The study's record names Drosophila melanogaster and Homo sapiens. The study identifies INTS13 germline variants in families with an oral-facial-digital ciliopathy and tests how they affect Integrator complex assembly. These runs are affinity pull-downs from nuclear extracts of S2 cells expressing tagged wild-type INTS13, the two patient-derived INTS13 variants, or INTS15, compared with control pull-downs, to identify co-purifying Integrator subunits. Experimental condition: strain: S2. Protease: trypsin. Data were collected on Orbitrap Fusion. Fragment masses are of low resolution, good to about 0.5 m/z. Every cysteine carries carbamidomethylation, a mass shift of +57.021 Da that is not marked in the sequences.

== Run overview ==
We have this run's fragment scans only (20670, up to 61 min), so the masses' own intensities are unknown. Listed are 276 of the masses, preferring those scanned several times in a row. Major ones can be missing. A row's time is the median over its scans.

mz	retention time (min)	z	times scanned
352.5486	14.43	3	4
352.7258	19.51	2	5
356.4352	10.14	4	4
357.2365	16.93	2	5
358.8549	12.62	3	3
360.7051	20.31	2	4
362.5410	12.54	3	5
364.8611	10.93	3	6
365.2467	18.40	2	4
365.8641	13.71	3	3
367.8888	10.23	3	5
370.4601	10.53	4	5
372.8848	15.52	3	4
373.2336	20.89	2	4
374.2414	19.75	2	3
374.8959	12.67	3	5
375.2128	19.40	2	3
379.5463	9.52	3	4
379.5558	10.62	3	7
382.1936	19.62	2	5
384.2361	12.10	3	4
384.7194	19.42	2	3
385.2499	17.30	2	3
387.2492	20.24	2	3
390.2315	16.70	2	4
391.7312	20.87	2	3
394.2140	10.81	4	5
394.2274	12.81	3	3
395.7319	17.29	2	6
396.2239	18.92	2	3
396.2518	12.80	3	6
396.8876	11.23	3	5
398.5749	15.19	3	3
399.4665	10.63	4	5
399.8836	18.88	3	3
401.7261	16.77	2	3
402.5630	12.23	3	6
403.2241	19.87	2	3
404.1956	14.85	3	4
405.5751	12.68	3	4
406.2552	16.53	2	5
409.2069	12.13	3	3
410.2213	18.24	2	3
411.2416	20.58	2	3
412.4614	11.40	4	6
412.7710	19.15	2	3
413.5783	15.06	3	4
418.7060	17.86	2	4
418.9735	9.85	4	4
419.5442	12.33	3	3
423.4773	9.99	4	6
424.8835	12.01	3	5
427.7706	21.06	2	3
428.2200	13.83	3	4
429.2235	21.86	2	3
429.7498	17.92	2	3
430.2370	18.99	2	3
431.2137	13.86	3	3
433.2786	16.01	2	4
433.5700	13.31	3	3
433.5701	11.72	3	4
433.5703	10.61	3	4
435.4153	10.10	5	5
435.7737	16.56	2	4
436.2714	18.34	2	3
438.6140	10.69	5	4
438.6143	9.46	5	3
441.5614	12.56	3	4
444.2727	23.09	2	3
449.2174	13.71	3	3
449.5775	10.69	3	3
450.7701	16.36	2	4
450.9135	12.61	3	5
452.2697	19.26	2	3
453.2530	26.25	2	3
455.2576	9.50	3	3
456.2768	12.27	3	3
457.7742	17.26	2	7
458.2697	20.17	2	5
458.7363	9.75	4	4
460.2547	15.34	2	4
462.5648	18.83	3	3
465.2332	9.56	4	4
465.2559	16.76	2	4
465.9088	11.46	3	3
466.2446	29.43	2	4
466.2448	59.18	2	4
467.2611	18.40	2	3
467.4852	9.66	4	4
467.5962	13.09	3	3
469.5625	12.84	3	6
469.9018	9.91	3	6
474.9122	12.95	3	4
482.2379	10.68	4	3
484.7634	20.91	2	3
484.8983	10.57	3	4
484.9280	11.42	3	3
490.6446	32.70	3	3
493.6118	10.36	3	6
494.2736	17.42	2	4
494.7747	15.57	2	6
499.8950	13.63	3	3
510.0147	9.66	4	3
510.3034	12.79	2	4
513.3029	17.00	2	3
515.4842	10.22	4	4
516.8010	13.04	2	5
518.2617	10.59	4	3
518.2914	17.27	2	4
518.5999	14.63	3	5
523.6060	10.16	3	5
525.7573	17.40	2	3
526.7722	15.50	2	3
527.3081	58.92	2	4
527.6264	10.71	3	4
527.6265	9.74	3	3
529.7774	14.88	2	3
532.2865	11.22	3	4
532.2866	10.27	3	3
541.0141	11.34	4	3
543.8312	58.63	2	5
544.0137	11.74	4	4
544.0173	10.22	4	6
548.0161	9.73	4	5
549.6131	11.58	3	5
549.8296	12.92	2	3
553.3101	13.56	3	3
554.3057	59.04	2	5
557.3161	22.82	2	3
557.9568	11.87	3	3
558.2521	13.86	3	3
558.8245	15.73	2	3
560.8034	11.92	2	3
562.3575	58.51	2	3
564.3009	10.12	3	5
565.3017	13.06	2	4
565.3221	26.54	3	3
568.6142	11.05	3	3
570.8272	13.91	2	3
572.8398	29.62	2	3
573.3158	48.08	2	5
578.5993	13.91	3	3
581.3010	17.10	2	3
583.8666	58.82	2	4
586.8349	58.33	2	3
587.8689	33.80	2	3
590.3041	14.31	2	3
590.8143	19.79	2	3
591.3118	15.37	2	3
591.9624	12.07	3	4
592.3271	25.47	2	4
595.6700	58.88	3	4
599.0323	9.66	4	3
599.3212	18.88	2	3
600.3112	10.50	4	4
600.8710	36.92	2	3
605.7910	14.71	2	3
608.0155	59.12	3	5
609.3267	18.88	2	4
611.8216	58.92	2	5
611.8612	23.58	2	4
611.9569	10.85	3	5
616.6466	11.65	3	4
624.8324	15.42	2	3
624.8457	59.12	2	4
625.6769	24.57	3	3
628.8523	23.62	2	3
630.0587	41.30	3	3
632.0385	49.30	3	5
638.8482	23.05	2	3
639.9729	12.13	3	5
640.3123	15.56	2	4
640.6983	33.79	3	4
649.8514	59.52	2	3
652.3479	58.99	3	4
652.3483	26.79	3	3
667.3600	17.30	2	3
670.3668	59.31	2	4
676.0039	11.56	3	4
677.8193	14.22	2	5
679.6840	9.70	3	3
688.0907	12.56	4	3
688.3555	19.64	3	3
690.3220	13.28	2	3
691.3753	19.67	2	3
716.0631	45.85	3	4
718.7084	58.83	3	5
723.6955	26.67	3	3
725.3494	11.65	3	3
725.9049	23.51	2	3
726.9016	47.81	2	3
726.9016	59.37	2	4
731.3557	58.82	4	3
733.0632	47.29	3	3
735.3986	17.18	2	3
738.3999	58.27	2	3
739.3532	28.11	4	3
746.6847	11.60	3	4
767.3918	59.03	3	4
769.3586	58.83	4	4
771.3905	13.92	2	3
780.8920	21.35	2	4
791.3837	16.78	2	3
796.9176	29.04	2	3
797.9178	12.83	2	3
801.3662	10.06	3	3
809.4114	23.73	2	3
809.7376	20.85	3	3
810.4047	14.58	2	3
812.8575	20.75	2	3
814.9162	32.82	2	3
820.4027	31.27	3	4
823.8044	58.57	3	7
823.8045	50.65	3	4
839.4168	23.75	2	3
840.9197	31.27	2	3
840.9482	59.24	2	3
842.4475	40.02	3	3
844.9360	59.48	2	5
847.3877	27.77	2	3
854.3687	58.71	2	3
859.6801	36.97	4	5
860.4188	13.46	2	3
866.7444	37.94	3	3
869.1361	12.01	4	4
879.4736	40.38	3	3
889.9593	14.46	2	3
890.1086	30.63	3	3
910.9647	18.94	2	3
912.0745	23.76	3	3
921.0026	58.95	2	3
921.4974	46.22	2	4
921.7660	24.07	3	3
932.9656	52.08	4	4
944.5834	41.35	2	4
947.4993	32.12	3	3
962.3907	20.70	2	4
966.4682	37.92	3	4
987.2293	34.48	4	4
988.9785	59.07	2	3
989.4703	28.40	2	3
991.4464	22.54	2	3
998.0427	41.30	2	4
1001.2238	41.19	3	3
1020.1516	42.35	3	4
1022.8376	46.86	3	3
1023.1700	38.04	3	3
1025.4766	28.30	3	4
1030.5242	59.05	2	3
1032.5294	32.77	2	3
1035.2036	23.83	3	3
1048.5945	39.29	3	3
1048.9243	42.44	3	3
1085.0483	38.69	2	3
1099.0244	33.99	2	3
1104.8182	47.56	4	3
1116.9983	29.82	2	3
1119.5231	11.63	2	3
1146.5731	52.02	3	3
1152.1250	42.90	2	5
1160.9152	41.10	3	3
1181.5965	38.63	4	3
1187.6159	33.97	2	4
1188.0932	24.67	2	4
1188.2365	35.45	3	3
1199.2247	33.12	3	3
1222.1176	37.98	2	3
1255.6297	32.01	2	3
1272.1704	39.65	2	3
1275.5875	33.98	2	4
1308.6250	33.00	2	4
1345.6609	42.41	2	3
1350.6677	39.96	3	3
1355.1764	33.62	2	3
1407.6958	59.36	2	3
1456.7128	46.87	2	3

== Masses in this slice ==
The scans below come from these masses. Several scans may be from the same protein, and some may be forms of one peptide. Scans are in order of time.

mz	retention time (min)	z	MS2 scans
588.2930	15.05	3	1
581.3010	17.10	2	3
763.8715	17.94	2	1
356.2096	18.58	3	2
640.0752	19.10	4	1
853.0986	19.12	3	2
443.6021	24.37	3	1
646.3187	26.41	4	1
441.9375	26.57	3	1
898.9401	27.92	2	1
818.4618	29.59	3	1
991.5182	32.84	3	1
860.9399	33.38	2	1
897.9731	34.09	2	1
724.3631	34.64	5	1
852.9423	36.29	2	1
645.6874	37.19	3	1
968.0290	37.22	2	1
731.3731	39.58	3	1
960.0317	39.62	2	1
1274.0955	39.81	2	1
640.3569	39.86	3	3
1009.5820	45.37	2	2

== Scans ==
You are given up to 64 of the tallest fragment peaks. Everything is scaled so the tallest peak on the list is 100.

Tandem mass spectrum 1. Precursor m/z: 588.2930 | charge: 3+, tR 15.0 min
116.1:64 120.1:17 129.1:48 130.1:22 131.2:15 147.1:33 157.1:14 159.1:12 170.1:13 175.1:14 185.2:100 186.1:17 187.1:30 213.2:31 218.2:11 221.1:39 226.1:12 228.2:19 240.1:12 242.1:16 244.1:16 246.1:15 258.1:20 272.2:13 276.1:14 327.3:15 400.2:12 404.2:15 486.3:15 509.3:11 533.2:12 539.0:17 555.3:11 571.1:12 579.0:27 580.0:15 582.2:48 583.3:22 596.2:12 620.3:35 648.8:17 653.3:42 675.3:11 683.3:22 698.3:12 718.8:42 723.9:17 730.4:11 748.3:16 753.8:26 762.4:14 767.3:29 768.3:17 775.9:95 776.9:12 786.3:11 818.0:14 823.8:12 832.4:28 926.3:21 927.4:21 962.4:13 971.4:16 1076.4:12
Peak annotations: 147.1 is y1 +K; 276.1 is y2 +E; 404.2 is y4 +GA; 533.2 is y5 +E; 620.3 is y6 +S; 748.3 is y7 +K; 962.4 is y9 +TL; 1076.4 is y10 +N; 539.0 is y10²⁺; 596.2 is y11²⁺ +D; 653.3 is y12²⁺ +N; 718.8 is y13²⁺ +M; 775.9 is y14²⁺ +N; 832.4 is y15²⁺ +L; 213.2 is b2 +VL; 327.3 is b3 +N; 129.1 is y1-H2O; 730.4 is y7-H2O; 185.2 is a2; 582.2 is precursor-H2O³⁺
Call: VLNMNDNTLKSEGAEK, secure
Protein: Ran GTPase-activating protein (RanGAP, Q9VIW3)

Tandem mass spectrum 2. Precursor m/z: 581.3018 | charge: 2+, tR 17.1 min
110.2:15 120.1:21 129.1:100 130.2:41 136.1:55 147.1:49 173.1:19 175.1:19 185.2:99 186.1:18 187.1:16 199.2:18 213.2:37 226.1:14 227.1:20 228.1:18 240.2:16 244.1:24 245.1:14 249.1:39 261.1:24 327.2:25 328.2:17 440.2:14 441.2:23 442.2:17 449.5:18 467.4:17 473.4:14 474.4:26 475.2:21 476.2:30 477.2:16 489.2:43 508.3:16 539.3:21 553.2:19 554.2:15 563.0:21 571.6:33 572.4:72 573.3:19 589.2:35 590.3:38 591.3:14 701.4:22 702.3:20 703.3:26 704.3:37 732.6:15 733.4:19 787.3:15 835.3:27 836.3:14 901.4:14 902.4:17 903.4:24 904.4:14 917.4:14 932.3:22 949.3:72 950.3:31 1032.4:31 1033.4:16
Relative to scan 1, the neutral mass is about 601.27 Da lighter. Shared peaks include that scan's b2, b3 and y1.
Peak annotations: 147.1 is y1 +K; 590.3 is y5; 704.3 is y6 +N; 835.3 is y7 +M; 949.3 is y8 +N; 213.2 is b2 +VL; 327.2 is b3 +N; 902.4 is b8; 129.1 is y1-H2O; 440.2 is b4-H2O; 441.2 is b4-NH3; 185.2 is a2; 572.4 is precursor-H2O²⁺; 591.3 is y5 13C; 836.3 is y7 13C; 950.3 is y8 13C
Call: VLNMNDNTLK, secure
Protein: Ran GTPase-activating protein (RanGAP, Q9VIW3)

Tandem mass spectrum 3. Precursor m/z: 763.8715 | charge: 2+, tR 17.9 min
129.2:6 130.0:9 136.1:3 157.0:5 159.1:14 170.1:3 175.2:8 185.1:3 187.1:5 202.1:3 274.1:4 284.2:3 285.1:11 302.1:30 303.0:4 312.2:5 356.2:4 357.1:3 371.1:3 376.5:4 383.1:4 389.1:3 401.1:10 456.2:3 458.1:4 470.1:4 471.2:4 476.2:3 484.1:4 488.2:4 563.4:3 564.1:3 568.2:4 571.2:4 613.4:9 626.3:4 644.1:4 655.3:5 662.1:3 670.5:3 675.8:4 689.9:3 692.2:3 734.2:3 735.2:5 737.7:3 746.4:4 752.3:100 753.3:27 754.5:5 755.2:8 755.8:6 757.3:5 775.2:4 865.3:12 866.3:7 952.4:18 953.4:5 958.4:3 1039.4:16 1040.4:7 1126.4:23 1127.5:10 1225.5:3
Peak annotations: 175.2 is y1 +R; 312.2 is y2 +H; 568.2 is y5 +GQA; 655.3 is y6 +S; 752.3 is y7 +P; 865.3 is y8 +L; 952.4 is y9 +S; 1039.4 is y10 +S; 1126.4 is y11 +S; 613.4 is y12²⁺ +V; 302.1 is b2 +WD; 401.1 is b3 +V; 488.2 is b4 +S; 662.1 is b6 +SS; 775.2 is b7 +L; 157.0 is y1-H2O; 734.2 is y7-H2O; 735.2 is y7-NH3; 284.2 is b2-H2O; 470.1 is b4-H2O; 644.1 is b6-H2O; 757.3 is b7-H2O; 274.1 is a2; 753.3 is y7 13C; 866.3 is y8 13C; 953.4 is y9 13C; 1040.4 is y10 13C
Call: WDVSSSLPSGQAHR, secure
Protein: Integrator complex subunit 1 (IntS1, Q9W1C5)

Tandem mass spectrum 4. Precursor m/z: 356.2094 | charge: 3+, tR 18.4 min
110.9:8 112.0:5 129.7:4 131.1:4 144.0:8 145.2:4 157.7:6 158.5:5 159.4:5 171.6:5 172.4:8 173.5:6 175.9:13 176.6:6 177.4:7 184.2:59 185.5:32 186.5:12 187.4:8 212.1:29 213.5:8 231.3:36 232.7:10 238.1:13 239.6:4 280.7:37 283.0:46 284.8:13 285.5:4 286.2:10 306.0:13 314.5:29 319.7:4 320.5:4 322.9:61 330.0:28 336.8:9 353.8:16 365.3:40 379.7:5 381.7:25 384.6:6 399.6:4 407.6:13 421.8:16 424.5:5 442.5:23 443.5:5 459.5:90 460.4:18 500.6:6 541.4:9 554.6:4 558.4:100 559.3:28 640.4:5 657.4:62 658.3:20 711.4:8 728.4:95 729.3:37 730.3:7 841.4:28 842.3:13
Peak annotations: nothing assigned
Call: not identified

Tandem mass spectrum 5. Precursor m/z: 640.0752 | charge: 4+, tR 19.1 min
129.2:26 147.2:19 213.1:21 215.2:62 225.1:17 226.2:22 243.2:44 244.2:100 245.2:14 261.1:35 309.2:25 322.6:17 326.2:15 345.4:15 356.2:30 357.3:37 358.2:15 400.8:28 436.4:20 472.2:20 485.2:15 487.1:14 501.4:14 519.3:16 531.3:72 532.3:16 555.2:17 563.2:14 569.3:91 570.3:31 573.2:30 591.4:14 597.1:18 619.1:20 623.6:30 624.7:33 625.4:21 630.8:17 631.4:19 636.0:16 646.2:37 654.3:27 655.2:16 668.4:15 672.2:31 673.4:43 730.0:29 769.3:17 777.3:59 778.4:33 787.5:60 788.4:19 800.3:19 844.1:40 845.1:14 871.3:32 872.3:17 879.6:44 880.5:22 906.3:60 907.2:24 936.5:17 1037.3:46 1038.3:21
Peak annotations: 147.2 is y1 +K; 244.2 is y2 +P; 357.3 is y3 +L; 569.3 is y5 +PD; 668.4 is y6 +V; 769.3 is y7 +T; 673.4 is y12²⁺; 730.0 is y13²⁺ +L; 487.1 is y13³⁺; 844.1 is y15²⁺ +LD; 563.2 is y15³⁺; 879.6 is y16²⁺ +A; 309.2 is b3 +NGH; 573.2 is b5 +YT; 672.2 is b6 +V; 800.3 is b7 +Q; 400.8 is b7²⁺; 871.3 is b8 +A; 436.4 is b8²⁺; 597.1 is b16³⁺; 630.8 is b17³⁺ +T; 226.2 is y2-H2O; 555.2 is b5-H2O; 654.3 is b6-H2O; 936.5 is b17-H2O²⁺; 472.2 is y4 or b4; 787.5 is y14²⁺ or b14²⁺; 570.3 is y5 13C; 872.3 is b8 13C
Call: NGHYTVQALDLHSHSQTVPDLPK, secure
Protein: Integrator complex subunit 1 (IntS1, Q9W1C5)

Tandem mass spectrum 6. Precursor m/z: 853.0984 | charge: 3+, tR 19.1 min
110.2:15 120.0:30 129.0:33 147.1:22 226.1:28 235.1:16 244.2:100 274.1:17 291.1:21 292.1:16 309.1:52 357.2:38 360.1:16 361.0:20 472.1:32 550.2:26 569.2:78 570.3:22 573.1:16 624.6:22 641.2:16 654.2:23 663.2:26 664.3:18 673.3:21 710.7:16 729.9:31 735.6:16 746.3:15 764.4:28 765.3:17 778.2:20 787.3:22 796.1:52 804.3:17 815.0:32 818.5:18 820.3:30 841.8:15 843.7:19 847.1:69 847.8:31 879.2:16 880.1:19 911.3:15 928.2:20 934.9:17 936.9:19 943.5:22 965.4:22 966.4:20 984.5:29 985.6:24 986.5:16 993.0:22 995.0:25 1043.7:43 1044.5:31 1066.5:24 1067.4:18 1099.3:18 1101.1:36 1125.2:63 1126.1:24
Same neutral mass as scan 5, in a different charge state and at about the same time. The peaks in common include scan 5's b3, b5, y1, y2, y3, y5, y12²⁺ and y13²⁺.
Peak annotations: 147.1 is y1 +K; 244.2 is y2 +P; 357.2 is y3 +L; 569.2 is y5 +PD; 984.5 is y9; 673.3 is y12²⁺ +HSH; 729.9 is y13²⁺ +L; 943.5 is y17²⁺; 993.0 is y18²⁺ +V; 1125.2 is y20²⁺ +YT; 796.1 is y21³⁺ +H; 815.0 is y22³⁺ +G; 309.1 is b3 +NGH; 573.1 is b5 +YT; 1099.3 is b10; 550.2 is b10²⁺; 995.0 is b18²⁺; 1101.1 is b20²⁺ +PD; 129.0 is y1-H2O; 226.1 is y2-H2O; 291.1 is b3-H2O; 654.2 is b6-H2O; 472.1 is b4 or y4; 787.3 is y14²⁺ or b14²⁺; 1043.7 is y19²⁺ or b19²⁺; 847.1 is precursor-H2O³⁺; 570.3 is y5 13C
Call: NGHYTVQALDLHSHSQTVPDLPK, secure
Protein: Integrator complex subunit 1 (IntS1, Q9W1C5)

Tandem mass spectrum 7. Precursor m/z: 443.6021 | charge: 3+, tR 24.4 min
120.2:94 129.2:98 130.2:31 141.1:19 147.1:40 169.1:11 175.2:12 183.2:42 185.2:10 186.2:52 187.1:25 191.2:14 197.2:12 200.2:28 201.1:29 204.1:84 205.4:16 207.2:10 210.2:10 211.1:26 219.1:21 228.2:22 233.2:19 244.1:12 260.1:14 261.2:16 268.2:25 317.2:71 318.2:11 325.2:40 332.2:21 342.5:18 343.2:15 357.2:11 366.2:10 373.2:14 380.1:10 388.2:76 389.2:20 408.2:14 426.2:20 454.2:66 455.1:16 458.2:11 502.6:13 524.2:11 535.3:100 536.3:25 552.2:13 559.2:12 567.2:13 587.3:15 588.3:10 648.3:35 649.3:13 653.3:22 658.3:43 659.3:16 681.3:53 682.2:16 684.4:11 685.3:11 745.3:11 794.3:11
Peak annotations: 147.1 is y1 +K; 204.1 is y2 +G; 317.2 is y3 +L; 388.2 is y4 +A; 535.3 is y5 +F; 648.3 is y6 +L; 228.2 is b2 +KV; 325.2 is b3 +P; 681.3 is b7; 129.2 is y1-H2O; 186.2 is y2-H2O; 211.1 is b2-NH3; 200.2 is a2; 120.2 is immonium F; 536.3 is y5 13C; 649.3 is y6 13C; 682.2 is b7 13C
Call: KVPLGGELFALGK, secure
Protein: Integrator complex subunit 1 (IntS1, Q9W1C5)

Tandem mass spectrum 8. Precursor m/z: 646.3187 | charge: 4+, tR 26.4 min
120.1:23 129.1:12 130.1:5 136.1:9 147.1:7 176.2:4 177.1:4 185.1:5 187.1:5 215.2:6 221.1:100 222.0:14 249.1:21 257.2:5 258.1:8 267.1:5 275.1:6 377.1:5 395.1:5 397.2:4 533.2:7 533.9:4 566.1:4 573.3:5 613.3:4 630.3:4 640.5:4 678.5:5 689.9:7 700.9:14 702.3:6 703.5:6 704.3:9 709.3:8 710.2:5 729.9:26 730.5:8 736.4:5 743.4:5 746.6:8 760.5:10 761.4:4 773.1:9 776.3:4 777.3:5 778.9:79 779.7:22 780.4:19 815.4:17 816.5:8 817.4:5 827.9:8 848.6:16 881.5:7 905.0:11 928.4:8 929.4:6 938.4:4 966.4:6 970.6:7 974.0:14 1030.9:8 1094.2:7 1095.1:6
Peak annotations: 147.1 is y1 +K; 275.1 is y2 +Q; 573.3 is y5 +NAL; 702.3 is y6 +E; 815.4 is y7 +L; 928.4 is y8 +I; 736.4 is y12²⁺; 779.7 is y13²⁺ +S; 848.6 is y14²⁺ +H; 905.0 is y15²⁺ +L; 970.6 is y16²⁺ +M; 700.9 is y17³⁺ +C; 1094.2 is y18²⁺ +S; 729.9 is y18³⁺; 778.9 is y19³⁺ +F; 249.1 is b2 +TF; 129.1 is y1-H2O; 257.2 is y2-H2O; 258.1 is y2-NH3; 221.1 is a2; 827.9 is b13²⁺ or y20³⁺; 120.1 is immonium F; 136.1 is immonium Y; 816.5 is y7 13C; 929.4 is y8 13C
Call: TFFSCMLHSDKYHILENALQK, secure
Protein: Integrator complex subunit 1 (IntS1, Q9W1C5)

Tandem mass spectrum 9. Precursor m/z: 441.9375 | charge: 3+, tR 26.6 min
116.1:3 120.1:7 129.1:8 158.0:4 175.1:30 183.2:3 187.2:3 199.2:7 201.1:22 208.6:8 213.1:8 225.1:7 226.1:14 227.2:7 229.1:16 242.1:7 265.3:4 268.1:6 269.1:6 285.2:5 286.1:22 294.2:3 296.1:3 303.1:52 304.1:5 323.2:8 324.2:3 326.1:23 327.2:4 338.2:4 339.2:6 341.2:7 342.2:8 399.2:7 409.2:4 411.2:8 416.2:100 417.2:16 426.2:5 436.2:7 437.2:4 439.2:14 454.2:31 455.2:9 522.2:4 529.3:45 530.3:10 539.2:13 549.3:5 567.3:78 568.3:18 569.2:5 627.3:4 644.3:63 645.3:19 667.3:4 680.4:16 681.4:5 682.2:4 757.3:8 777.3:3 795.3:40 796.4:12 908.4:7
Peak annotations: 175.1 is y1 +R; 303.1 is y2 +Q; 416.2 is y3 +I; 208.6 is y3²⁺; 529.3 is y4 +I; 644.3 is y5 +D; 757.3 is y6 +L; 226.1 is b2 +KP; 454.2 is b4 +DL; 567.3 is b5 +L; 680.4 is b6 +L; 795.3 is b7 +D; 158.0 is y1-NH3; 286.1 is y2-NH3; 399.2 is y3-NH3; 627.3 is y5-NH3; 549.3 is b5-H2O; 417.2 is y3 13C; 455.2 is b4 13C; 530.3 is y4 13C; 568.3 is b5 13C; 645.3 is y5 13C; 681.4 is b6 13C; 796.4 is b7 13C
Call: KPDLLLDIIQR, secure
Protein: Integrator complex subunit 1 (IntS1, Q9W1C5)

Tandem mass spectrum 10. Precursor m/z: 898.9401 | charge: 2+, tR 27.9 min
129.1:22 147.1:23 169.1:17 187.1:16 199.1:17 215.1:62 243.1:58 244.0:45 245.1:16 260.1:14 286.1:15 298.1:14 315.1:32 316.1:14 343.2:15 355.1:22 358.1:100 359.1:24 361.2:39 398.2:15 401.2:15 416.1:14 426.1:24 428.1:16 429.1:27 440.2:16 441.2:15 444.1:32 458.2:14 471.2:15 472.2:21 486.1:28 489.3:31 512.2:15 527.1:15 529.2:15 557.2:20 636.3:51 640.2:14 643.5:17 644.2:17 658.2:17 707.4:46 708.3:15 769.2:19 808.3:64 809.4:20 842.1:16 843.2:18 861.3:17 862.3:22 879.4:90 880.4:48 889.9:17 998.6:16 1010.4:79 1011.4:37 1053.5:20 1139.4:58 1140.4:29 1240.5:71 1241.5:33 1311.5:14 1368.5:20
Peak annotations: 147.1 is y1 +K; 260.1 is y2 +L; 361.2 is y3 +T; 489.3 is y4 +Q; 636.3 is y5 +F; 707.4 is y6 +A; 808.3 is y7 +T; 879.4 is y8 +A; 440.2 is y8²⁺; 1010.4 is y9 +M; 1139.4 is y10 +E; 1240.5 is y11 +T; 1311.5 is y12 +A; 1368.5 is y13 +G; 243.1 is b2 +LE; 358.1 is b3 +D; 429.1 is b4 +A; 486.1 is b5 +G; 557.2 is b6 +A; 658.2 is b7 +T; 129.1 is y1-H2O; 343.2 is y3-H2O; 471.2 is y4-H2O; 472.2 is y4-NH3; 640.2 is b7-H2O; 215.1 is a2; 401.2 is a4; 458.2 is a5; 529.2 is a6; 889.9 is precursor-H2O²⁺; 359.1 is b3 13C; 708.3 is y6 13C; 809.4 is y7 13C; 880.4 is y8 13C; 1011.4 is y9 13C; 1140.4 is y10 13C; 1241.5 is y11 13C
Call: LEDAGATEMATAFQTLK, secure
Protein: Ran GTPase-activating protein (RanGAP, Q9VIW3)

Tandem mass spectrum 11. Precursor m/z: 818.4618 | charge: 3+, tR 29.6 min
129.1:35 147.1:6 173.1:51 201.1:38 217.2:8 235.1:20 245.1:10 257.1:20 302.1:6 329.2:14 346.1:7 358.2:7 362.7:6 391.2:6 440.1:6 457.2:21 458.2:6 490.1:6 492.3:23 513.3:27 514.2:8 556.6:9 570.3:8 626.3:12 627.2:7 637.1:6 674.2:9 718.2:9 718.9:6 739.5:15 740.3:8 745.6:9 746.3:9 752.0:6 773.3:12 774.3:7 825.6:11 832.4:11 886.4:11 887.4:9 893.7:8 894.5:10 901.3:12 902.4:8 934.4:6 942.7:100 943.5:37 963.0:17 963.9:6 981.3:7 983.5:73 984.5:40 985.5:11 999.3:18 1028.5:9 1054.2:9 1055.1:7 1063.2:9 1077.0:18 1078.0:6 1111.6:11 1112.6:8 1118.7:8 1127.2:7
Peak annotations: 513.3 is y4; 257.1 is y4²⁺; 626.3 is y5 +I; 739.5 is y6 +I; 886.4 is y7 +F; 983.5 is y8 +P; 492.3 is y8²⁺; 1111.6 is y9 +K; 556.6 is y9²⁺; 825.6 is y13²⁺; 942.7 is y15²⁺ +PH; 999.3 is y16²⁺ +I; 1063.2 is y17²⁺ +Q; 1127.2 is y18²⁺ +Q; 201.1 is b2 +SL; 329.2 is b3 +Q; 457.2 is b4 +Q; 570.3 is b5 +I; 1054.2 is y17-H2O²⁺; 440.1 is b4-NH3; 934.4 is b8-NH3; 173.1 is a2; 458.2 is b4 13C; 514.2 is y4 13C; 627.2 is y5 13C; 740.3 is y6 13C; 984.5 is y8 13C; 1112.6 is y9 13C
Call: SLQQIPHFYEVKPFIIPQLR, secure
Protein: Integrator complex subunit 1 (IntS1, Q9W1C5)

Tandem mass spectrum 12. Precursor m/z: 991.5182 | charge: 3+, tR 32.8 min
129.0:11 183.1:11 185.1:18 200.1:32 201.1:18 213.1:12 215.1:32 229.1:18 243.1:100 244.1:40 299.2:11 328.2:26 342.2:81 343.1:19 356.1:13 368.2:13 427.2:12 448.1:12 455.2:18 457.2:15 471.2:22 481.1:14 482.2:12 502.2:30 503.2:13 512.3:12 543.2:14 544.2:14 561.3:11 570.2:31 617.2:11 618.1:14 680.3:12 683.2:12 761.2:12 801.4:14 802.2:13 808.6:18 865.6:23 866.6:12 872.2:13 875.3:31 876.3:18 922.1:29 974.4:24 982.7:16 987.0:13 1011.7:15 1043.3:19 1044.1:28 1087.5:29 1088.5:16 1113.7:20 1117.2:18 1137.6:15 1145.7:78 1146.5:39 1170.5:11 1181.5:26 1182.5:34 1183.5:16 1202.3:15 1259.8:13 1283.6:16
Peak annotations: 244.1 is y2 +PK; 543.2 is y5 +GNK; 875.3 is y8 +NAM[Oxidation]; 974.4 is y9 +V; 1087.5 is y10 +L; 544.2 is y10²⁺; 865.6 is y17²⁺; 922.1 is y18²⁺ +I; 987.0 is y19²⁺ +E; 1117.2 is y21²⁺ +FN; 1145.7 is y22²⁺ +G; 1202.3 is y23²⁺ +L; 1259.8 is y24²⁺ +D; 243.1 is b2 +LE; 342.2 is b3 +V; 455.2 is b4 +I; 570.2 is b5 +D; 683.2 is b6 +L; 129.0 is y1-H2O; 215.1 is a2; 427.2 is a4; 876.3 is y8 13C; 1088.5 is y10 13C
Call: LEVIDLGFNEINSDGGLVLVNAM[Oxidation]GNKPK, secure
Protein: Ran GTPase-activating protein (RanGAP, Q9VIW3)

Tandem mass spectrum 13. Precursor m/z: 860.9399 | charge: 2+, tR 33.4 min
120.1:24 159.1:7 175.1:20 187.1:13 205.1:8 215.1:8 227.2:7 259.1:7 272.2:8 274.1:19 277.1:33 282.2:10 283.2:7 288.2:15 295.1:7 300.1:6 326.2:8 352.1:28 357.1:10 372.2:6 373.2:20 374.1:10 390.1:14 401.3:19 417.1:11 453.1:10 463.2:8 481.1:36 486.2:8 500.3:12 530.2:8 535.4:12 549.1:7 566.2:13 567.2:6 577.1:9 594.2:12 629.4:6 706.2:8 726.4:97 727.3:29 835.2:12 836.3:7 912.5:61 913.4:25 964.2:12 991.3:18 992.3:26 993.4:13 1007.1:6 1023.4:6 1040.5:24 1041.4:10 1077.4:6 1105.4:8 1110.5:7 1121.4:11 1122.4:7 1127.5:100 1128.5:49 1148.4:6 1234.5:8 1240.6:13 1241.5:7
Peak annotations: 175.1 is y1 +R; 288.2 is y2 +L; 401.3 is y3 +L; 500.3 is y4 +V; 629.4 is y5 +E; 726.4 is y6 +P; 912.5 is y7 +W; 1040.5 is y8 +Q; 1127.5 is y9 +S; 1240.6 is y10 +I; 205.1 is b2 +GF; 352.1 is b3 +M[Oxidation]; 481.1 is b4 +E; 594.2 is b5 +I; 1023.4 is y8-NH3; 1110.5 is y9-NH3; 187.1 is b2-H2O; 463.2 is b4-H2O; 577.1 is b5-NH3; 453.1 is a4; 566.2 is a5; 120.1 is immonium F; 159.1 is immonium W; 727.3 is y6 13C; 913.4 is y7 13C; 1041.4 is y8 13C; 1128.5 is y9 13C; 1241.5 is y10 13C
Call: GFM[Oxidation]EISQWPEVLLR, secure
Protein: Integrator complex subunit 1 (IntS1, Q9W1C5)

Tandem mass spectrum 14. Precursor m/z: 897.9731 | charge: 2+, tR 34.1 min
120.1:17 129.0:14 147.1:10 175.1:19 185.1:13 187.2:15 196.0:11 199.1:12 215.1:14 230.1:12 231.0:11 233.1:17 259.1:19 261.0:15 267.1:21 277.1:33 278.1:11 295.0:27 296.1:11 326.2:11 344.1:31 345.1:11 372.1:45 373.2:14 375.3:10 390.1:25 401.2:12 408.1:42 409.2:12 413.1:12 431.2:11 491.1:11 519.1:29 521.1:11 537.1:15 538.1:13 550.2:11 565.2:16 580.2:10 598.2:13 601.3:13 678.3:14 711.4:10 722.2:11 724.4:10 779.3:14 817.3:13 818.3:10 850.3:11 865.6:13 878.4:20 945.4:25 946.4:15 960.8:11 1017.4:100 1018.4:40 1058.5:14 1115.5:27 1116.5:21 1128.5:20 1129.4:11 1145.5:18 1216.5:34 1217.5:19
Peak annotations: 147.1 is y1 +K; 565.2 is y5; 678.3 is y6 +L; 1017.4 is y9 +PEI; 1145.5 is y10 +Q; 277.1 is b2 +EM[Oxidation]; 390.1 is b3 +I; 537.1 is b4 +F; 129.0 is y1-H2O; 261.0 is y2-NH3; 1128.5 is y10-NH3; 259.1 is b2-H2O; 372.1 is b3-H2O; 519.1 is b4-H2O; 120.1 is immonium F; 373.2 is b3-H2O 13C; 1018.4 is y9 13C; 1129.4 is y10-NH3 13C
Call: EM[Oxidation]IFLQPEILSTVMK, secure
Protein: Integrator complex subunit 1 (IntS1, Q9W1C5)

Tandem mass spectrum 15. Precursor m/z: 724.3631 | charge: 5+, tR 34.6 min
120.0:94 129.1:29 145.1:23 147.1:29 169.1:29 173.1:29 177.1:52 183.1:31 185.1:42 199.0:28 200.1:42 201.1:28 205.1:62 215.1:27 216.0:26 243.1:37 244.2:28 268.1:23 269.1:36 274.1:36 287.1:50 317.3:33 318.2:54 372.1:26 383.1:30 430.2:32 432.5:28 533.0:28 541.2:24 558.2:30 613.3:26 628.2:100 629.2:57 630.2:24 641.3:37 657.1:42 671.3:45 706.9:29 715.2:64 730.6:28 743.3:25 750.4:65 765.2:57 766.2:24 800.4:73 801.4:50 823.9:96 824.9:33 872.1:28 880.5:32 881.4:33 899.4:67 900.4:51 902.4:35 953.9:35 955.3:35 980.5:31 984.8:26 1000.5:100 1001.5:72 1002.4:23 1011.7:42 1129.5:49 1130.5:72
Peak annotations: 628.2 is y5; 765.2 is y6 +H; 902.4 is y7 +H; 953.9 is y15²⁺; 1011.7 is y16²⁺ +D; 984.8 is y24³⁺; 173.1 is b2 +AT; 287.1 is b3 +N; 980.5 is b10; 145.1 is a2; 372.1 is a4; 750.4 is y12²⁺ or y18³⁺; 120.0 is immonium F; 766.2 is y6 13C
Call: ATNIPAVQANKFDIIDFLFSMSEYHHPENIR, secure
Protein: Integrator complex subunit 1 (IntS1, Q9W1C5)

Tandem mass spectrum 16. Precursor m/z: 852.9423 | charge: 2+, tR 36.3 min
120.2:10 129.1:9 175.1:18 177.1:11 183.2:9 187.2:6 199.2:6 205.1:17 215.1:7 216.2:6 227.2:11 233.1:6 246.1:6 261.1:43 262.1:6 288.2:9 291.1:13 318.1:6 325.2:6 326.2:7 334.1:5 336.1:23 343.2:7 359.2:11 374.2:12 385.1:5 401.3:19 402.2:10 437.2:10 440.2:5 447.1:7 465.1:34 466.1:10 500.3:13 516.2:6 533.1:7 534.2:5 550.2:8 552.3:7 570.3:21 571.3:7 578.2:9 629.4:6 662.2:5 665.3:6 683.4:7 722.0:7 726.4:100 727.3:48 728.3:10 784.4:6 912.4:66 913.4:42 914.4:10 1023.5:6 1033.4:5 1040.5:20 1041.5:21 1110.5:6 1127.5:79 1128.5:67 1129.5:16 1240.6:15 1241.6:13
Relative to scan 13, this peptide measures about 16.00 Da lighter. Shared peaks include scan 13's y3, y4, y5, y6, y7, y8, y9 and y10. Moved by the same mass: scan 13's b3 to 336.1, b4 to 465.1, b5 to 578.2.
Peak annotations: 175.1 is y1 +R; 288.2 is y2 +L; 401.3 is y3 +L; 500.3 is y4 +V; 629.4 is y5 +E; 726.4 is y6 +P; 912.4 is y7 +W; 1040.5 is y8 +Q; 1127.5 is y9 +S; 1240.6 is y10 +I; 205.1 is b2 +GF; 336.1 is b3 +M; 465.1 is b4 +E; 578.2 is b5 +I; 665.3 is b6 +S; 1023.5 is y8-NH3; 1110.5 is y9-NH3; 187.2 is b2-H2O; 318.1 is b3-H2O; 447.1 is b4-H2O; 177.1 is a2; 437.2 is a4; 550.2 is a5; 120.2 is immonium F; 466.1 is b4 13C; 727.3 is y6 13C; 913.4 is y7 13C; 1128.5 is y9 13C; 1241.6 is y10 13C
Call: GFMEISQWPEVLLR, secure
Protein: Integrator complex subunit 1 (IntS1, Q9W1C5)

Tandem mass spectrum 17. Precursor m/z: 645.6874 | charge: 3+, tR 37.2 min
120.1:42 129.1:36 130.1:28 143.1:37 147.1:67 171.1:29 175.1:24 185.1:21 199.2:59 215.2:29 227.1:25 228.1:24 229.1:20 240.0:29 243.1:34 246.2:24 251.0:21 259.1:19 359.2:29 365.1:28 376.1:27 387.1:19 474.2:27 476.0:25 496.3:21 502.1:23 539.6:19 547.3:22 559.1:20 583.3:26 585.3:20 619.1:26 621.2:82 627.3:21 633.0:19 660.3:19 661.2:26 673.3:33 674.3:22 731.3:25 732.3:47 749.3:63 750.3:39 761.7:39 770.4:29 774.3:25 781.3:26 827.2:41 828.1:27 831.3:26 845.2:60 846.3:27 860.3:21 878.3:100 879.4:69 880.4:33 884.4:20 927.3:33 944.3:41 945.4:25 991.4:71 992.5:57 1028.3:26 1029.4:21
Peak annotations: 147.1 is y1 +K; 246.2 is y2 +V; 359.2 is y3 +L; 474.2 is y4 +D; 621.2 is y5 +F; 749.3 is y6 +Q; 878.3 is y7 +E; 991.4 is y8 +L; 496.3 is y8²⁺; 227.1 is b2 +LL; 673.3 is b6; 774.3 is b7 +T; 944.3 is b9 +AV; 129.1 is y1-H2O; 860.3 is y7-H2O; 199.2 is a2; 731.3 is b13²⁺ or y6-H2O; 845.2 is b8 or b15²⁺; 120.1 is immonium F; 750.3 is y6 13C; 879.4 is y7 13C; 945.4 is b9 13C; 992.5 is y8 13C
Call: LLAM[Oxidation]LDTAVLEQFDLVK, secure
Protein: Integrator complex subunit 1 (IntS1, Q9W1C5)

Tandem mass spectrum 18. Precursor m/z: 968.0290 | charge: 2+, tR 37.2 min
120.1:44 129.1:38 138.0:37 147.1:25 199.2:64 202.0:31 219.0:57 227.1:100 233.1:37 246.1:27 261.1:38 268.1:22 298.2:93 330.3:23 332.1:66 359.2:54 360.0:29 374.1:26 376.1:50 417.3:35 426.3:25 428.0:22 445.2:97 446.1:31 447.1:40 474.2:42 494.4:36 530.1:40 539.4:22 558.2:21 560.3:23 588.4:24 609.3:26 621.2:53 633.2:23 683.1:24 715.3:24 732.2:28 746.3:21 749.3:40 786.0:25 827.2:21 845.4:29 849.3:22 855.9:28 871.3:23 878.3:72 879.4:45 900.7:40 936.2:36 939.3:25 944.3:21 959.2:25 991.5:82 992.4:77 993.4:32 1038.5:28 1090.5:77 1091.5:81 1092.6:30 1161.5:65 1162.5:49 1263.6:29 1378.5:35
The same neutral mass as scan 17, in a different charge state and at about the same time. The peaks in common include scan 17's y1, y2, y3, y4, y5, y6, y7 and y8.
Peak annotations: 147.1 is y1 +K; 246.1 is y2 +V; 359.2 is y3 +L; 474.2 is y4 +D; 621.2 is y5 +F; 749.3 is y6 +Q; 878.3 is y7 +E; 991.5 is y8 +L; 1090.5 is y9 +V; 1161.5 is y10 +A; 227.1 is b2 +LL; 298.2 is b3 +A; 445.2 is b4 +M[Oxidation]; 558.2 is b5 +L; 845.4 is b8 +DTA; 944.3 is b9 +V; 827.2 is b8-H2O; 746.3 is a7; 959.2 is precursor-H2O²⁺; 120.1 is immonium F; 446.1 is b4 13C; 879.4 is y7 13C; 1162.5 is y10 13C
Call: LLAM[Oxidation]LDTAVLEQFDLVK, secure
Protein: Integrator complex subunit 1 (IntS1, Q9W1C5)

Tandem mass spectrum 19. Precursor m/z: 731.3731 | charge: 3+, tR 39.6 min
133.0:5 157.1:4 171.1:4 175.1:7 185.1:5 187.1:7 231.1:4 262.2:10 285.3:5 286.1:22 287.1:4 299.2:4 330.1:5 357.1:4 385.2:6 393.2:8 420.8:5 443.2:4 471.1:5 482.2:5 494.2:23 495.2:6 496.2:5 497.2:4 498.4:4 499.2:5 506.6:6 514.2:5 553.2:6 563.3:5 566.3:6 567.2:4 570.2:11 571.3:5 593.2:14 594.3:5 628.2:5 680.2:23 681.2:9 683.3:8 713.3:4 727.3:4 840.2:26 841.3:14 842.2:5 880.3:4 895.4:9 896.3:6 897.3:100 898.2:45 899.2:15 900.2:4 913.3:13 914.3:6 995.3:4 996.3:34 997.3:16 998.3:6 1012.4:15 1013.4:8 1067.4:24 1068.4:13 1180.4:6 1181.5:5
Peak annotations: 175.1 is y1 +R; 262.2 is y2 +S; 393.2 is y3 +M; 494.2 is y4 +T; 593.2 is y5 +V; 680.2 is y6 +S; 840.2 is y7 +C; 897.3 is y8 +G; 996.3 is y9 +V; 1067.4 is y10 +A; 1180.4 is y11 +L; 187.1 is b2 +AD; 286.1 is b3 +V; 385.2 is b4 +V; 499.2 is b5 +N; 570.2 is b6 +A; 683.3 is b7 +I; 913.3 is b9 +TE; 1012.4 is b10 +V; 563.3 is b11²⁺ +L; 157.1 is y1-H2O; 880.3 is y8-NH3; 482.2 is b5-NH3; 553.2 is b6-NH3; 357.1 is a4; 895.4 is b9-H2O or y17-H2O²⁺; 495.2 is y4 13C; 571.3 is b6 13C; 594.3 is y5 13C; 681.2 is y6 13C; 841.3 is y7 13C; 898.2 is y8 13C; 914.3 is b9 13C; 997.3 is y9 13C; 1013.4 is b10 13C; 1068.4 is y10 13C; 1181.5 is y11 13C
Call: ADVVNAITEVLAVGCSVTMSR, secure
Protein: Integrator complex subunit 1 (IntS1, Q9W1C5)

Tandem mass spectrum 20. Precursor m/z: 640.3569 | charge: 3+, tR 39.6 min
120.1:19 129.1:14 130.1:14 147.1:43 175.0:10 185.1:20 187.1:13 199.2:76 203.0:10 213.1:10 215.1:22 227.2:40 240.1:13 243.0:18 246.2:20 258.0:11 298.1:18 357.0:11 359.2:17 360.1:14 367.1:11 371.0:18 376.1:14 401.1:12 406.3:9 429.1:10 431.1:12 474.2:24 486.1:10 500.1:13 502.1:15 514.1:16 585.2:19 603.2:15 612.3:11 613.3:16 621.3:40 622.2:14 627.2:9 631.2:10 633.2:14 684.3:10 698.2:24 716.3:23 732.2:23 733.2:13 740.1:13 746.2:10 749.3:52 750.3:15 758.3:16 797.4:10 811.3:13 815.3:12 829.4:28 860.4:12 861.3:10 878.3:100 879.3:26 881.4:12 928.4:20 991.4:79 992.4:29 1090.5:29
Relative to scan 17, this peptide measures about 15.99 Da lighter. The peaks in common include that scan's y1, y2, y3, y4, y5, y6, y7 and y8. Shifted by that mass: that scan's b7 to 758.3, b9 to 928.4.
Peak annotations: 147.1 is y1 +K; 246.2 is y2 +V; 359.2 is y3 +L; 474.2 is y4 +D; 621.3 is y5 +F; 749.3 is y6 +Q; 878.3 is y7 +E; 991.4 is y8 +L; 1090.5 is y9 +V; 227.2 is b2 +LL; 298.1 is b3 +A; 429.1 is b4 +M; 758.3 is b7 +LDT; 829.4 is b8 +A; 928.4 is b9 +V; 129.1 is y1-H2O; 860.4 is y7-H2O; 406.3 is b8-H2O²⁺; 199.2 is a2; 401.1 is a4; 811.3 is y14²⁺ or b8-H2O; 120.1 is immonium F; 622.2 is y5 13C; 750.3 is y6 13C; 879.3 is y7 13C; 992.4 is y8 13C
Call: LLAMLDTAVLEQFDLVK, secure
Protein: Integrator complex subunit 1 (IntS1, Q9W1C5)

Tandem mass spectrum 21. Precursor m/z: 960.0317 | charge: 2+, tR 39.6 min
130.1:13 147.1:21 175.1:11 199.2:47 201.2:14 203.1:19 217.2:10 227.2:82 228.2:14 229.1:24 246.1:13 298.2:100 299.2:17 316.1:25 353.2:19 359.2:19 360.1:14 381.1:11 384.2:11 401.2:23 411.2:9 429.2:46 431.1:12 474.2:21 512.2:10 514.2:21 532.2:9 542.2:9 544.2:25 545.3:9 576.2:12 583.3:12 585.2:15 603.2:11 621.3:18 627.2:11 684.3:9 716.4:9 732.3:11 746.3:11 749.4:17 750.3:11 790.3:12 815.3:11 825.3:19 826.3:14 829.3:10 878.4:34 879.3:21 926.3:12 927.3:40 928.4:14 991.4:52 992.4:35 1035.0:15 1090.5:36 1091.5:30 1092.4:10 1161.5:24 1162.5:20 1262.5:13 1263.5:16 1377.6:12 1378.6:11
The same neutral mass as scan 20, at another charge and at about the same time. The peaks in common include scan 20's y2, y3, y4, y5, y6, y7, y8 and y9.
Peak annotations: 147.1 is y1 +K; 246.1 is y2 +V; 359.2 is y3 +L; 474.2 is y4 +D; 621.3 is y5 +F; 749.4 is y6 +Q; 878.4 is y7 +E; 991.4 is y8 +L; 1090.5 is y9 +V; 1161.5 is y10 +A; 1262.5 is y11 +T; 1377.6 is y12 +D; 227.2 is b2 +LL; 298.2 is b3 +A; 429.2 is b4 +M; 542.2 is b5 +L; 829.3 is b8 +DTA; 229.1 is y2-NH3; 732.3 is y6-NH3; 411.2 is b4-H2O; 199.2 is a2; 401.2 is a4; 514.2 is a5; 750.3 is y6 13C; 879.3 is y7 13C; 992.4 is y8 13C; 1091.5 is y9 13C; 1162.5 is y10 13C; 1378.6 is y12 13C
Call: LLAMLDTAVLEQFDLVK, secure
Protein: Integrator complex subunit 1 (IntS1, Q9W1C5)

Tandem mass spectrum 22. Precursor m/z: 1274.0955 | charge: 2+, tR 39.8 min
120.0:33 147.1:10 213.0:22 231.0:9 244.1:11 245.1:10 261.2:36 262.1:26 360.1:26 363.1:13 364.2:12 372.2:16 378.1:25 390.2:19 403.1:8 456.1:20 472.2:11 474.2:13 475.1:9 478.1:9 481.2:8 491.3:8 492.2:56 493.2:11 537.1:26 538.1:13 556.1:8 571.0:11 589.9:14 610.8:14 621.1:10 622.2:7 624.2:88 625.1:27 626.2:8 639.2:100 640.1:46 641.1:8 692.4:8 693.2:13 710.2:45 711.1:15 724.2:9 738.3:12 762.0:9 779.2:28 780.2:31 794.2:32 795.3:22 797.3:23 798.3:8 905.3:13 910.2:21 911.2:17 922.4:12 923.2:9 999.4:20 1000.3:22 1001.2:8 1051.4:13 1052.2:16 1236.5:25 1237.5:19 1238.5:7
Peak annotations: 147.1 is y1 +K; 261.2 is y2 +N; 390.2 is y3 +E; 537.1 is y4 +F; 624.2 is y5 +S; 794.2 is y7 +GI; 922.4 is y8 +Q; 1051.4 is y9 +E; 1236.5 is y11 +GQ; 231.0 is b2 +[Acetyl]-ST; 378.1 is b3 +F; 492.2 is b4 +N; 639.2 is b5 +F; 710.2 is b6 +A; 797.3 is b7 +S; 999.4 is b9 +MA; 244.1 is y2-NH3; 372.2 is y3-H2O; 213.0 is b2-H2O; 360.1 is b3-H2O; 474.2 is b4-H2O; 621.1 is b5-H2O; 693.2 is b6-NH3; 779.2 is b7-H2O; 780.2 is b7-NH3; 120.0 is immonium F; 493.2 is b4 13C; 625.1 is y5 13C; 640.1 is b5 13C; 711.1 is b6 13C; 798.3 is b7 13C; 923.2 is y8 13C; 1237.5 is y11 13C
Call: [Acetyl]-STFNFASMAAQLGQEQGISFENK, secure
Protein: Ran GTPase-activating protein (RanGAP, Q9VIW3)

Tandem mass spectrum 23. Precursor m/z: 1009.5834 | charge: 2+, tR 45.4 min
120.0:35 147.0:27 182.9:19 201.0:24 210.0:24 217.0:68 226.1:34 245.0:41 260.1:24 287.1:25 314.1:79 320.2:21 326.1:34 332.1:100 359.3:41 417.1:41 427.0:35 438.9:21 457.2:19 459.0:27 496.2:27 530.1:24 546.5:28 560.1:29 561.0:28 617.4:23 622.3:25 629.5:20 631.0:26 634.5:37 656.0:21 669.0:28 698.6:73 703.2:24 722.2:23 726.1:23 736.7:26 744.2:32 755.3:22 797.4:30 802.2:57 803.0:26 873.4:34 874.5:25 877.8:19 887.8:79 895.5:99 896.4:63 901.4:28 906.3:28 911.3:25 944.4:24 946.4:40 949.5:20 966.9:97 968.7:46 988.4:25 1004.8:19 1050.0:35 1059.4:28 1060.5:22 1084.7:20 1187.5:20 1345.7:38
Peak annotations: 147.0 is y1 +K; 260.1 is y2 +I; 359.3 is y3 +V; 698.6 is y6 +LLL; 797.4 is y7 +V; 1059.4 is y9 +FD; 1345.7 is y12 +ANT; 895.5 is y16²⁺; 326.1 is b3 +DIP; 560.1 is b5 +FS; 744.2 is b7 +IA; 201.0 is a2; 120.0 is immonium F; 1060.5 is y9 13C
Call: DIPFSIANTFDVLLLVIK, secure
Protein: Integrator complex subunit 1 (IntS1, Q9W1C5)

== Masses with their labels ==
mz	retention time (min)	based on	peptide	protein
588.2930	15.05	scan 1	VLNMNDNTLKSEGAEK	RanGAP
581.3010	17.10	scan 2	VLNMNDNTLK	RanGAP
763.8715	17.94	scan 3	WDVSSSLPSGQAHR	IntS1
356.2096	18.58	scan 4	unknown	-
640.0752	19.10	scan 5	NGHYTVQALDLHSHSQTVPDLPK	IntS1
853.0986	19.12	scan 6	NGHYTVQALDLHSHSQTVPDLPK	IntS1
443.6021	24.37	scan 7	KVPLGGELFALGK	IntS1
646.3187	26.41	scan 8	TFFSCMLHSDKYHILENALQK	IntS1
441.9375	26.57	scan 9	KPDLLLDIIQR	IntS1
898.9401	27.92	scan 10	LEDAGATEMATAFQTLK	RanGAP
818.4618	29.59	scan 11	SLQQIPHFYEVKPFIIPQLR	IntS1
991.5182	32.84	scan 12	LEVIDLGFNEINSDGGLVLVNAM[Oxidation]GNKPK	RanGAP
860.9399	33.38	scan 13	GFM[Oxidation]EISQWPEVLLR	IntS1
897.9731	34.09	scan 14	EM[Oxidation]IFLQPEILSTVMK	IntS1
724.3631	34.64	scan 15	ATNIPAVQANKFDIIDFLFSMSEYHHPENIR	IntS1
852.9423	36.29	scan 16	GFMEISQWPEVLLR	IntS1
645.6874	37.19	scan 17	LLAM[Oxidation]LDTAVLEQFDLVK	IntS1
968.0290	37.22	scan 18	LLAM[Oxidation]LDTAVLEQFDLVK	IntS1
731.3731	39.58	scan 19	ADVVNAITEVLAVGCSVTMSR	IntS1
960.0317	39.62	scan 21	LLAMLDTAVLEQFDLVK	IntS1
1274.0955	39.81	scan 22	[Acetyl]-STFNFASMAAQLGQEQGISFENK	RanGAP
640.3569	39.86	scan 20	LLAMLDTAVLEQFDLVK	IntS1
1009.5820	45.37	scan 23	DIPFSIANTFDVLLLVIK	IntS1

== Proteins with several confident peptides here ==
- Scans 1, 2, 10, 12 and 22: 5 peptides of Ran GTPase-activating protein (RanGAP, Q9VIW3). These scans cover residues 2-24, 188-204, 236-251 and 291-318 of its 596 residues.
- Scans 3, 5, 6, 7, 8, 9, 11, 13, 14, 15, 16, 17, 18, 19, 20, 21 and 23: 12 peptides of Integrator complex subunit 1 (IntS1, Q9W1C5). These scans cover residues 15-27, 190-203, 244-257, 406-420, 644-661, 668-698, 841-851, 963-982, 1193-1209, 1232-1254, 1323-1343 and 1351-1371 of its 2053 residues.